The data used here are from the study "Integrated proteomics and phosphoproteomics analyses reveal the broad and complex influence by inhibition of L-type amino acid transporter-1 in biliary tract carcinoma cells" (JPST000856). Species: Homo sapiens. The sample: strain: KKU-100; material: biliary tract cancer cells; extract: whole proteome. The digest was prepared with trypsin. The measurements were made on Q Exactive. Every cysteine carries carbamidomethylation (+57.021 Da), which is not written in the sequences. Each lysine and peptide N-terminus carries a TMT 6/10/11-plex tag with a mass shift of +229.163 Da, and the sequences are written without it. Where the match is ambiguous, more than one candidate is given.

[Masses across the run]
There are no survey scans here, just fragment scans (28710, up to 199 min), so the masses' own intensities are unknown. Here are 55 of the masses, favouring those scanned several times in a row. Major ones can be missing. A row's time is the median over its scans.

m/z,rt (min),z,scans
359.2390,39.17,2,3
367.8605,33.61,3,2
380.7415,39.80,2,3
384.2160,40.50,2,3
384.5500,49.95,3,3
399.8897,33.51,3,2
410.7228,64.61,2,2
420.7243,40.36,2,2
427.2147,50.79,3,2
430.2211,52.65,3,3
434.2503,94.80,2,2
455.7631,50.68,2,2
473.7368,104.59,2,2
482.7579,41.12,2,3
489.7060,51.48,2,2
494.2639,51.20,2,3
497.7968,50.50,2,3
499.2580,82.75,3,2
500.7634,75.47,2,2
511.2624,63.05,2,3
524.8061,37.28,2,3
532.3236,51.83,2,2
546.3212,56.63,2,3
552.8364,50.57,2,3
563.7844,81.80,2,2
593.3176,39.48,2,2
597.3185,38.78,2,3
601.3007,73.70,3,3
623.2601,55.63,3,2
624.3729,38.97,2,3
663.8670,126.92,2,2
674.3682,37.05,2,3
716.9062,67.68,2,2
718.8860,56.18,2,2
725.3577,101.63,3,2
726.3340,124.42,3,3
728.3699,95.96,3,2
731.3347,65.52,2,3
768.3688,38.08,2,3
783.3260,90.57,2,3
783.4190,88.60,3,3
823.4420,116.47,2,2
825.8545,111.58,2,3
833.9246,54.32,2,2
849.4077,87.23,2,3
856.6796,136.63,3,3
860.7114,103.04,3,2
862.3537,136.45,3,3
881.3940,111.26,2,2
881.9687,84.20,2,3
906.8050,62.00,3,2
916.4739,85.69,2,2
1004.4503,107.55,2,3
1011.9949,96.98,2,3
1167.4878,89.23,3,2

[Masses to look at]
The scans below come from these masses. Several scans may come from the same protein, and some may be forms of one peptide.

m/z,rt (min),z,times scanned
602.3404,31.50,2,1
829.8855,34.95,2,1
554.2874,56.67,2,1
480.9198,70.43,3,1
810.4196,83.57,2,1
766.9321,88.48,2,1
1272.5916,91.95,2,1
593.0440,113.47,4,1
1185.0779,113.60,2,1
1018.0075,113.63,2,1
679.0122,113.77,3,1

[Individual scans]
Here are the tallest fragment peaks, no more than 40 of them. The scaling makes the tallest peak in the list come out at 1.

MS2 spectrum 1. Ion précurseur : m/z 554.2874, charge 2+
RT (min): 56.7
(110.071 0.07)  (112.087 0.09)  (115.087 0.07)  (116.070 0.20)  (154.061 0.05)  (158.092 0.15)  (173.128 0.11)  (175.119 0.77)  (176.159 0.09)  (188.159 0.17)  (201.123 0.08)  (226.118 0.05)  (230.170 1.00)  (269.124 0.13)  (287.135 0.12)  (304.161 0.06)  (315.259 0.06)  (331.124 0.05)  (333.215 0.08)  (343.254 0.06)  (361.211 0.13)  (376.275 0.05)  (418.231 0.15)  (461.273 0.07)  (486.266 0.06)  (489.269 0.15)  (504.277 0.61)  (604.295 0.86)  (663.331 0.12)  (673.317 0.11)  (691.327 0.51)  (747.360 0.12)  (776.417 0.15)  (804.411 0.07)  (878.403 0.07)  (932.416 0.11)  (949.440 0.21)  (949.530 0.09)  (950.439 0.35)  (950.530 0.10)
Proposed peptides: {"MDQISER": 0.55}
What each peak is:
(110.071 0.07)(?)  (112.087 0.09)(immonium R-NH3)  (115.087 0.07)(?)  (116.070 0.20)(?)  (154.061 0.05)(?)  (158.092 0.15)(y1-NH3)  (173.128 0.11)(?)  (175.119 0.77)(y1)  (176.159 0.09)(?)  (188.159 0.17)(?)  (201.123 0.08)(?)  (226.118 0.05)(?)  (230.170 1.00)(tag ion)  (269.124 0.13)(?)  (287.135 0.12)(y2-NH3)  (304.161 0.06)(y2)  (315.259 0.06)(?)  (331.124 0.05)(?)  (333.215 0.08)(a1)  (343.254 0.06)(?)  (361.211 0.13)(b1)  (376.275 0.05)(?)  (418.231 0.15)(?)  (461.273 0.07)(?)  (486.266 0.06)(y4-H2O)  (489.269 0.15)(?)  (504.277 0.61)(y4)  (604.295 0.86)(b3)  (663.331 0.12)(?)  (673.317 0.11)(?)  (691.327 0.51)(?)  (747.360 0.12)(y6)  (776.417 0.15)(a5)  (804.411 0.07)(b5)  (878.403 0.07)(?)  (932.416 0.11)(?)  (949.440 0.21)(?)  (949.530 0.09)(?)  (950.439 0.35)(?)  (950.530 0.10)(?)

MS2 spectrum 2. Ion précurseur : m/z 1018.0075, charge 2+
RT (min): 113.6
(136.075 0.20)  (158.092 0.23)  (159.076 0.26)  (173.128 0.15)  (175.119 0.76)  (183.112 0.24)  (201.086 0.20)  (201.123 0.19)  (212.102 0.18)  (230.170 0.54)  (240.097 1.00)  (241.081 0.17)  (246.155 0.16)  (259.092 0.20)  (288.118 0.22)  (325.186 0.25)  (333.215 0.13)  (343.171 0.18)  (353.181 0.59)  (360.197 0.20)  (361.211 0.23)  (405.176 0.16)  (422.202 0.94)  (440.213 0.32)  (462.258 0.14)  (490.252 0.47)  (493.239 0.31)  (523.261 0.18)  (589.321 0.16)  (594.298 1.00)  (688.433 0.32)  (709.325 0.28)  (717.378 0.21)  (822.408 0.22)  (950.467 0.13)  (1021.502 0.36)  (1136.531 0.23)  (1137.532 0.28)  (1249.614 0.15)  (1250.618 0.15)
Proposed peptides: {"MEVQEQEEDISSLIR": 0.90}
What each peak is:
(136.075 0.20)(?)  (158.092 0.23)(y1-NH3)  (159.076 0.26)(?)  (173.128 0.15)(?)  (175.119 0.76)(y1)  (183.112 0.24)(?)  (201.086 0.20)(?)  (201.123 0.19)(?)  (212.102 0.18)(?)  (230.170 0.54)(tag ion)  (240.097 1.00)(?)  (241.081 0.17)(?)  (246.155 0.16)(?)  (259.092 0.20)(?)  (288.118 0.22)(?)  (325.186 0.25)(?)  (333.215 0.13)(a1)  (343.171 0.18)(?)  (353.181 0.59)(?)  (360.197 0.20)(?)  (361.211 0.23)(b1)  (405.176 0.16)(?)  (422.202 0.94)(?)  (440.213 0.32)(?)  (462.258 0.14)(a2)  (490.252 0.47)(b2)  (493.239 0.31)(?)  (523.261 0.18)(?)  (589.321 0.16)(b3)  (594.298 1.00)(?)  (688.433 0.32)(y6)  (709.325 0.28)(?)  (717.378 0.21)(b4)  (822.408 0.22)(?)  (950.467 0.13)(?)  (1021.502 0.36)(?)  (1136.531 0.23)(?)  (1137.532 0.28)(?)  (1249.614 0.15)(?)  (1250.618 0.15)(?)

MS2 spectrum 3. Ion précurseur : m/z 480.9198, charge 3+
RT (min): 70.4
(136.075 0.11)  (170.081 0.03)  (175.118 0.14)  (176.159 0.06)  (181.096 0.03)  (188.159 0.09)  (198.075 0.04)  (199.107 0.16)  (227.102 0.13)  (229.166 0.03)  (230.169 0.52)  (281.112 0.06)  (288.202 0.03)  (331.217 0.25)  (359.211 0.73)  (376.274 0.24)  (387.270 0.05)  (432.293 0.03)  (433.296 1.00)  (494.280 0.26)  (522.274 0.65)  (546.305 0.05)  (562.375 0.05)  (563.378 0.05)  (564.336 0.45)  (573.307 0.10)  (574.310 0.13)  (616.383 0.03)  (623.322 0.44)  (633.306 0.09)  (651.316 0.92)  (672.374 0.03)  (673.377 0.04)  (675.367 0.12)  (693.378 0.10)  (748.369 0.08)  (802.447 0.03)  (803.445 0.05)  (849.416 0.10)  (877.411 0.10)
Proposed peptides: {"EYEPEMGK": 0.99}
What each peak is:
(136.075 0.11)(immonium Y)  (170.081 0.03)(?)  (175.118 0.14)(?)  (176.159 0.06)(?)  (181.096 0.03)(?)  (188.159 0.09)(?)  (198.075 0.04)(?)  (199.107 0.16)(int EP-CO)  (227.102 0.13)(int EP)  (229.166 0.03)(?)  (230.169 0.52)(tag ion)  (281.112 0.06)(?)  (288.202 0.03)(?)  (331.217 0.25)(a1)  (359.211 0.73)(b1)  (376.274 0.24)(y1)  (387.270 0.05)(?)  (432.293 0.03)(?)  (433.296 1.00)(y2)  (494.280 0.26)(a2)  (522.274 0.65)(b2)  (546.305 0.05)(?)  (562.375 0.05)(?)  (563.378 0.05)(?)  (564.336 0.45)(y3)  (573.307 0.10)(?)  (574.310 0.13)(?)  (616.383 0.03)(?)  (623.322 0.44)(a3)  (633.306 0.09)(b3-H2O)  (651.316 0.92)(b3)  (672.374 0.03)(?)  (673.377 0.04)(?)  (675.367 0.12)(y4-H2O)  (693.378 0.10)(y4)  (748.369 0.08)(b4)  (802.447 0.03)(?)  (803.445 0.05)(?)  (849.416 0.10)(a5)  (877.411 0.10)(b5)

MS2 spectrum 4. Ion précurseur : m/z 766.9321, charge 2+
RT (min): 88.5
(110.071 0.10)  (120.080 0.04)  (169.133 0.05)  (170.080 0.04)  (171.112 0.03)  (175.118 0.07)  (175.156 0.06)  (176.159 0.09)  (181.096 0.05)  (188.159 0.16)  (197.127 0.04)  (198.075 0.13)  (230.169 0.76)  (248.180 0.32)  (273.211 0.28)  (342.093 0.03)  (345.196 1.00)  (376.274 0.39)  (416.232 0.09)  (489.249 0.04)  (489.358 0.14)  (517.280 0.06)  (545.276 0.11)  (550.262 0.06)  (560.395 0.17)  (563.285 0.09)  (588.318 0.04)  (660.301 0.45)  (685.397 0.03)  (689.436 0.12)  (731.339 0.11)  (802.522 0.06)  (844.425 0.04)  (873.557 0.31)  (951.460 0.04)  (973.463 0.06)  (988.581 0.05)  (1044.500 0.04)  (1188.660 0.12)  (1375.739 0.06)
Proposed peptides: {"N(deam)AEN(deam)AIEALK": 0.99}
What each peak is:
(110.071 0.10)(?)  (120.080 0.04)(?)  (169.133 0.05)(?)  (170.080 0.04)(?)  (171.112 0.03)(?)  (175.118 0.07)(?)  (175.156 0.06)(?)  (176.159 0.09)(?)  (181.096 0.05)(?)  (188.159 0.16)(?)  (197.127 0.04)(?)  (198.075 0.13)(?)  (230.169 0.76)(tag ion)  (248.180 0.32)(?)  (273.211 0.28)(?)  (342.093 0.03)(?)  (345.196 1.00)(b1)  (376.274 0.39)(y1)  (416.232 0.09)(b2)  (489.249 0.04)(?)  (489.358 0.14)(y2)  (517.280 0.06)(a3)  (545.276 0.11)(b3)  (550.262 0.06)(?)  (560.395 0.17)(y3)  (563.285 0.09)(?)  (588.318 0.04)(?)  (660.301 0.45)(b4)  (685.397 0.03)(?)  (689.436 0.12)(y4)  (731.339 0.11)(b5)  (802.522 0.06)(y5)  (844.425 0.04)(b6)  (873.557 0.31)(y6)  (951.460 0.04)(?)  (973.463 0.06)(b7)  (988.581 0.05)(y7)  (1044.500 0.04)(b8)  (1188.660 0.12)(y9)  (1375.739 0.06)(?)

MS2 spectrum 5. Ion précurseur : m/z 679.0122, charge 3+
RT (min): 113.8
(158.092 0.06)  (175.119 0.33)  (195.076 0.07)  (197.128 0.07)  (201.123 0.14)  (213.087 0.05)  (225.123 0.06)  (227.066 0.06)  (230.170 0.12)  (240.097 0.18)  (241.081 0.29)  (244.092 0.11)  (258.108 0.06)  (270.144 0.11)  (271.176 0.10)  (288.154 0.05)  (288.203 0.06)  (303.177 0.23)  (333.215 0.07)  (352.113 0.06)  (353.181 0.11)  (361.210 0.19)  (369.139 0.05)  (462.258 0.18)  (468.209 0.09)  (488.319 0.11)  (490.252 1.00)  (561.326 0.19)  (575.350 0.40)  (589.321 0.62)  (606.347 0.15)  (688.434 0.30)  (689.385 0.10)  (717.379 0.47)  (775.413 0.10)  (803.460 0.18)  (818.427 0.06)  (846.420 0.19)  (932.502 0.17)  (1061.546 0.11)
The same neutral mass as scan 2, at another charge and at about the same time. Recurring here: scan 2's b1, b2, b3, b4, y1 and y6.
Proposed peptides: {"MEVQEQEEDISSLIR": 0.99}
What each peak is:
(158.092 0.06)(y1-NH3)  (175.119 0.33)(y1)  (195.076 0.07)(?)  (197.128 0.07)(?)  (201.123 0.14)(int IS)  (213.087 0.05)(?)  (225.123 0.06)(?)  (227.066 0.06)(?)  (230.170 0.12)(tag ion)  (240.097 0.18)(int QE-H2O)  (241.081 0.29)(?)  (244.092 0.11)(?)  (258.108 0.06)(int QE)  (270.144 0.11)(int ISS-H2O)  (271.176 0.10)(y2-NH3)  (288.154 0.05)(int ISS)  (288.203 0.06)(y2)  (303.177 0.23)(?)  (333.215 0.07)(a1)  (352.113 0.06)(?)  (353.181 0.11)(?)  (361.210 0.19)(b1)  (369.139 0.05)(?)  (462.258 0.18)(a2)  (468.209 0.09)(?)  (488.319 0.11)(y4)  (490.252 1.00)(b2)  (561.326 0.19)(a3)  (575.350 0.40)(y5)  (589.321 0.62)(b3)  (606.347 0.15)(?)  (688.434 0.30)(y6)  (689.385 0.10)(a4)  (717.379 0.47)(b4)  (775.413 0.10)(?)  (803.460 0.18)(y7)  (818.427 0.06)(a5)  (846.420 0.19)(b5)  (932.502 0.17)(y8)  (1061.546 0.11)(y9)

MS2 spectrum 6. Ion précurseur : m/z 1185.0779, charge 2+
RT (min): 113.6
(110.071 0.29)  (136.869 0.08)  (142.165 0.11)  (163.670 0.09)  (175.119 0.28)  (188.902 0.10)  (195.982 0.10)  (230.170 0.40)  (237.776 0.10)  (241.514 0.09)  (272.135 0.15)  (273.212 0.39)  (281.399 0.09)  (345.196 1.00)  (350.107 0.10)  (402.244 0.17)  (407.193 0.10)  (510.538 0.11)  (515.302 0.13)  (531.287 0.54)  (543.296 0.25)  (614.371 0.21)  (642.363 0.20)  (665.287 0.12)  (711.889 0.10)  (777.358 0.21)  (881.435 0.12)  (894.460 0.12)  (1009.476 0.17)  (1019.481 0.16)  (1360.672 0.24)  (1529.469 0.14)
Proposed peptides: {"DPTVHDDVLELEMDELNR": 0.99}
What each peak is:
(110.071 0.29)(immonium H)  (136.869 0.08)(?)  (142.165 0.11)(?)  (163.670 0.09)(?)  (175.119 0.28)(y1)  (188.902 0.10)(?)  (195.982 0.10)(?)  (230.170 0.40)(tag ion)  (237.776 0.10)(?)  (241.514 0.09)(?)  (272.135 0.15)(y2-NH3)  (273.212 0.39)(?)  (281.399 0.09)(?)  (345.196 1.00)(b1)  (350.107 0.10)(?)  (402.244 0.17)(y3)  (407.193 0.10)(?)  (510.538 0.11)(?)  (515.302 0.13)(a3)  (531.287 0.54)(y4)  (543.296 0.25)(b3)  (614.371 0.21)(a4)  (642.363 0.20)(b4)  (665.287 0.12)(int PTVHDD)  (711.889 0.10)(?)  (777.358 0.21)(y6)  (881.435 0.12)(?)  (894.460 0.12)(?)  (1009.476 0.17)(b7)  (1019.481 0.16)(y8)  (1360.672 0.24)(y11)  (1529.469 0.14)(?)

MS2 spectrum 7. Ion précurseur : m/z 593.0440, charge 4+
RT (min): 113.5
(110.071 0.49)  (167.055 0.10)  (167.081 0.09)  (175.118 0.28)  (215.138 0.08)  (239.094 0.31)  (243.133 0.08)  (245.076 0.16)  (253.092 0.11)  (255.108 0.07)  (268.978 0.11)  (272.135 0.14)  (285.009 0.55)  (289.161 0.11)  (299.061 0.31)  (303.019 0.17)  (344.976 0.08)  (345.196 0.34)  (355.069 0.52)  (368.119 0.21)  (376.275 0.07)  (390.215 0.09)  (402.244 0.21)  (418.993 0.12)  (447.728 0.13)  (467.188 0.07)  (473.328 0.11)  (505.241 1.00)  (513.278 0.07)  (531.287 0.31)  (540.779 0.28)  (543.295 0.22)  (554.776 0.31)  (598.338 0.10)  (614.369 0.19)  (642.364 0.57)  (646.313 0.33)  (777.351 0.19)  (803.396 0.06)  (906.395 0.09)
Same neutral mass as scan 6, in a different charge state and at about the same time. The peaks in common include that scan's b1, b3, b4, y1, y3, y4 and y6.
Proposed peptides: {"DPTVHDDVLELEMDELNR": 0.99}
What each peak is:
(110.071 0.49)(immonium H)  (167.055 0.10)(?)  (167.081 0.09)(?)  (175.118 0.28)(y1)  (215.138 0.08)(int LE-CO)  (239.094 0.31)(?)  (243.133 0.08)(int LE)  (245.076 0.16)(int DE)  (253.092 0.11)(int HD)  (255.108 0.07)(?)  (268.978 0.11)(?)  (272.135 0.14)(y2-NH3)  (285.009 0.55)(?)  (289.161 0.11)(y2)  (299.061 0.31)(?)  (303.019 0.17)(?)  (344.976 0.08)(?)  (345.196 0.34)(b1)  (355.069 0.52)(?)  (368.119 0.21)(int HDD)  (376.275 0.07)(?)  (390.215 0.09)(b5(2+))  (402.244 0.21)(y3)  (418.993 0.12)(?)  (447.728 0.13)(b6(2+))  (467.188 0.07)(int VHDD)  (473.328 0.11)(?)  (505.241 1.00)(b7(2+))  (513.278 0.07)(y4-H2O)  (531.287 0.31)(y4)  (540.779 0.28)(?)  (543.295 0.22)(b3)  (554.776 0.31)(b8(2+))  (598.338 0.10)(?)  (614.369 0.19)(a4)  (642.364 0.57)(b4)  (646.313 0.33)(y5)  (777.351 0.19)(y6)  (803.396 0.06)(?)  (906.395 0.09)(y7)

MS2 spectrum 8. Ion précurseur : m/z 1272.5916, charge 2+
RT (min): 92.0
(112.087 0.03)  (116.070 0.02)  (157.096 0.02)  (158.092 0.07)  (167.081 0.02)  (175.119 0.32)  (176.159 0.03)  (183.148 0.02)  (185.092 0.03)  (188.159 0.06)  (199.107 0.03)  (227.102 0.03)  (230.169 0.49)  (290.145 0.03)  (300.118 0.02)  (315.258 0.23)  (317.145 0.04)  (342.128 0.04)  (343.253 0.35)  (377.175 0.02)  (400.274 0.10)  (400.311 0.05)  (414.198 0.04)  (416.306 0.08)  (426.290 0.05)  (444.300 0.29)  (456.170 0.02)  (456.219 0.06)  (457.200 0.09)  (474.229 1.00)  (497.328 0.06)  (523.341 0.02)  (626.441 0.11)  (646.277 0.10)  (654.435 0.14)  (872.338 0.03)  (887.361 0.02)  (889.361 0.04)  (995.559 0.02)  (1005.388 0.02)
Proposed peptides: {"LTPLPEDNSMNVDQDGDPSDR": 0.99}
What each peak is:
(112.087 0.03)(immonium R-NH3)  (116.070 0.02)(?)  (157.096 0.02)(int PS-CO)  (158.092 0.07)(y1-NH3)  (167.081 0.02)(int PS-H2O)  (175.119 0.32)(y1)  (176.159 0.03)(?)  (183.148 0.02)(?)  (185.092 0.03)(int PS)  (188.159 0.06)(?)  (199.107 0.03)(int TP)  (227.102 0.03)(int PE)  (230.169 0.49)(tag ion)  (290.145 0.03)(y2)  (300.118 0.02)(int DPS)  (315.258 0.23)(a1)  (317.145 0.04)(?)  (342.128 0.04)(int PED)  (343.253 0.35)(b1)  (377.175 0.02)(y3)  (400.274 0.10)(?)  (400.311 0.05)(?)  (414.198 0.04)(?)  (416.306 0.08)(a2)  (426.290 0.05)(b2-H2O)  (444.300 0.29)(b2)  (456.170 0.02)(int PEDN)  (456.219 0.06)(y4-H2O)  (457.200 0.09)(y4-NH3)  (474.229 1.00)(y4)  (497.328 0.06)(?)  (523.341 0.02)(b3-H2O)  (626.441 0.11)(a4)  (646.277 0.10)(y6)  (654.435 0.14)(b4)  (872.338 0.03)(y8-NH3)  (887.361 0.02)(?)  (889.361 0.04)(y8)  (995.559 0.02)(b7)  (1005.388 0.02)(?)

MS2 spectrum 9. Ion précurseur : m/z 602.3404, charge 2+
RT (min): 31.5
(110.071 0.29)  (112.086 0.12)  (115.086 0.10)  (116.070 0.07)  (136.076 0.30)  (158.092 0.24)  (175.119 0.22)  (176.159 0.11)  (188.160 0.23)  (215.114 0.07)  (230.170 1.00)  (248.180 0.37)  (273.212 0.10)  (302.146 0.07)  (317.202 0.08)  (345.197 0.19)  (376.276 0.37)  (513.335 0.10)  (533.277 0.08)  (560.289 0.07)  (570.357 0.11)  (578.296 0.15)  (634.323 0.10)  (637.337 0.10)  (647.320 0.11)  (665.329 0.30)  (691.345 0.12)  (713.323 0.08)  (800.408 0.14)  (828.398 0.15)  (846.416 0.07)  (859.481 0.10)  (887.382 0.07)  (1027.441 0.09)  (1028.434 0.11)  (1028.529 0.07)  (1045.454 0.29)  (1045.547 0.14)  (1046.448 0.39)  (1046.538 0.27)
Proposed peptides: {"DTSTGHK": 0.99}
What each peak is:
(110.071 0.29)(immonium H)  (112.086 0.12)(?)  (115.086 0.10)(?)  (116.070 0.07)(?)  (136.076 0.30)(?)  (158.092 0.24)(?)  (175.119 0.22)(?)  (176.159 0.11)(?)  (188.160 0.23)(?)  (215.114 0.07)(?)  (230.170 1.00)(tag ion)  (248.180 0.37)(?)  (273.212 0.10)(?)  (302.146 0.07)(?)  (317.202 0.08)(a1)  (345.197 0.19)(b1)  (376.276 0.37)(y1)  (513.335 0.10)(y2)  (533.277 0.08)(b3)  (560.289 0.07)(?)  (570.357 0.11)(y3)  (578.296 0.15)(?)  (634.323 0.10)(b4)  (637.337 0.10)(?)  (647.320 0.11)(?)  (665.329 0.30)(?)  (691.345 0.12)(b5)  (713.323 0.08)(?)  (800.408 0.14)(a6)  (828.398 0.15)(b6)  (846.416 0.07)(?)  (859.481 0.10)(y6)  (887.382 0.07)(?)  (1027.441 0.09)(?)  (1028.434 0.11)(?)  (1028.529 0.07)(?)  (1045.454 0.29)(?)  (1045.547 0.14)(?)  (1046.448 0.39)(?)  (1046.538 0.27)(?)

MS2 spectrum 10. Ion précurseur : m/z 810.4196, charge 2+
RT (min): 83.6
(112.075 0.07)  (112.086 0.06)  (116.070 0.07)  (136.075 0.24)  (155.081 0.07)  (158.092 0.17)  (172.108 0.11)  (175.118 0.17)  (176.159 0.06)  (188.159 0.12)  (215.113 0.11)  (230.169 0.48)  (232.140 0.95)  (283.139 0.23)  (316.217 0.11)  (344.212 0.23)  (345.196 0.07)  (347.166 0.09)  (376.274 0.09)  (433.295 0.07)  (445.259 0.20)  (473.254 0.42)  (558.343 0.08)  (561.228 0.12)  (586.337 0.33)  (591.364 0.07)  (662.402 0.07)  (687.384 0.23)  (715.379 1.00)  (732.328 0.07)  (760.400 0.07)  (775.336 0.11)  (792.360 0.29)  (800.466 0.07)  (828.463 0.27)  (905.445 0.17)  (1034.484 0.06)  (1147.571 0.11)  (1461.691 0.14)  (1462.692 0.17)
Proposed peptides: {"NELEIPGQYDGR": 0.90}
What each peak is:
(112.075 0.07)(?)  (112.086 0.06)(immonium R-NH3)  (116.070 0.07)(?)  (136.075 0.24)(immonium Y)  (155.081 0.07)(int PG)  (158.092 0.17)(y1-NH3)  (172.108 0.11)(?)  (175.118 0.17)(y1)  (176.159 0.06)(?)  (188.159 0.12)(?)  (215.113 0.11)(y2-NH3)  (230.169 0.48)(tag ion)  (232.140 0.95)(y2)  (283.139 0.23)(int PGQ)  (316.217 0.11)(a1)  (344.212 0.23)(b1)  (345.196 0.07)(?)  (347.166 0.09)(y3)  (376.274 0.09)(?)  (433.295 0.07)(?)  (445.259 0.20)(a2)  (473.254 0.42)(b2)  (558.343 0.08)(a3)  (561.228 0.12)(int PGQYD)  (586.337 0.33)(b3)  (591.364 0.07)(?)  (662.402 0.07)(?)  (687.384 0.23)(a4)  (715.379 1.00)(b4)  (732.328 0.07)(?)  (760.400 0.07)(?)  (775.336 0.11)(y7-NH3)  (792.360 0.29)(y7)  (800.466 0.07)(a5)  (828.463 0.27)(b5)  (905.445 0.17)(y8)  (1034.484 0.06)(y9)  (1147.571 0.11)(y10)  (1461.691 0.14)(?)  (1462.692 0.17)(?)

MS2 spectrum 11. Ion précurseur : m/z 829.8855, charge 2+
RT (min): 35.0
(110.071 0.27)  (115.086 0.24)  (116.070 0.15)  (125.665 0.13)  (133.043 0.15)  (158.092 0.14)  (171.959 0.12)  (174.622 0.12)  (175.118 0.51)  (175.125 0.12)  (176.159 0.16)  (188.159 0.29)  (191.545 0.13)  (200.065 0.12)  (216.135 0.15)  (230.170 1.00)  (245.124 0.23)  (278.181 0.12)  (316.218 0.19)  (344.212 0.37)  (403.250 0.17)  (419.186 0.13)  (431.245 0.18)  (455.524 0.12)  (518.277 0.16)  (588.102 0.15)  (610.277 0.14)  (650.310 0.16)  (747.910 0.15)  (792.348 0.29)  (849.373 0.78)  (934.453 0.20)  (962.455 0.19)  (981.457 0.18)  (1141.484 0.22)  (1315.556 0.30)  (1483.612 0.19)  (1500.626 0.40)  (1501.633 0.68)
Proposed peptides: {"NSSCGGGISSSSSSR": 0.99}
What each peak is:
(110.071 0.27)(?)  (115.086 0.24)(?)  (116.070 0.15)(?)  (125.665 0.13)(?)  (133.043 0.15)(immonium C(cam))  (158.092 0.14)(y1-NH3)  (171.959 0.12)(?)  (174.622 0.12)(?)  (175.118 0.51)(y1)  (175.125 0.12)(?)  (176.159 0.16)(?)  (188.159 0.29)(?)  (191.545 0.13)(?)  (200.065 0.12)(?)  (216.135 0.15)(?)  (230.170 1.00)(tag ion)  (245.124 0.23)(y2-NH3)  (278.181 0.12)(?)  (316.218 0.19)(a1)  (344.212 0.37)(b1)  (403.250 0.17)(a2)  (419.186 0.13)(y4-NH3)  (431.245 0.18)(b2)  (455.524 0.12)(?)  (518.277 0.16)(b3)  (588.102 0.15)(?)  (610.277 0.14)(y6)  (650.310 0.16)(?)  (747.910 0.15)(?)  (792.348 0.29)(b6)  (849.373 0.78)(b7)  (934.453 0.20)(a8)  (962.455 0.19)(b8)  (981.457 0.18)(y11)  (1141.484 0.22)(y12)  (1315.556 0.30)(y14)  (1483.612 0.19)(?)  (1500.626 0.40)(?)  (1501.633 0.68)(?)

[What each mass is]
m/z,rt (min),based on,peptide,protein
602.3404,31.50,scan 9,DTSTGHK,PRKDC
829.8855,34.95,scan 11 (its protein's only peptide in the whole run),NSSCGGGISSSSSSR,OSBPL11 (rests on one peptide)
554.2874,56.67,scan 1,MDQISER (uncertain),-
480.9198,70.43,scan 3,EYEPEMGK,ATP2A2 (or a close relative)
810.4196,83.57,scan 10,NELEIPGQYDGR,PRKDC
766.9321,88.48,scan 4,N(deam)AEN(deam)AIEALK,ATP2A2 (or a close relative)
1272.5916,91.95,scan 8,LTPLPEDNSMNVDQDGDPSDR,PRKDC
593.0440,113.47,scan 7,DPTVHDDVLELEMDELNR,PRKDC
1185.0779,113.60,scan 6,DPTVHDDVLELEMDELNR,PRKDC
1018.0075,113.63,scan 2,MEVQEQEEDISSLIR,PRKDC
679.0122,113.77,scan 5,MEVQEQEEDISSLIR,PRKDC

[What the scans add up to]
- Scans 2, 5, 6, 7, 8, 9 and 10: 5 peptides of DNA-dependent protein kinase catalytic subunit (PRKDC, P78527). These scans cover residues 2073-2090, 3197-3232, 3544-3550 and 3697-3708 of its 4128 residues.
- Scans 3 and 4: 2 peptides of Sarcoplasmic/endoplasmic reticulum calcium ATPase 2 (ATP2A2, P16615). These scans cover residues 111-128 of its 1042 residues. Each could also come from a close relative.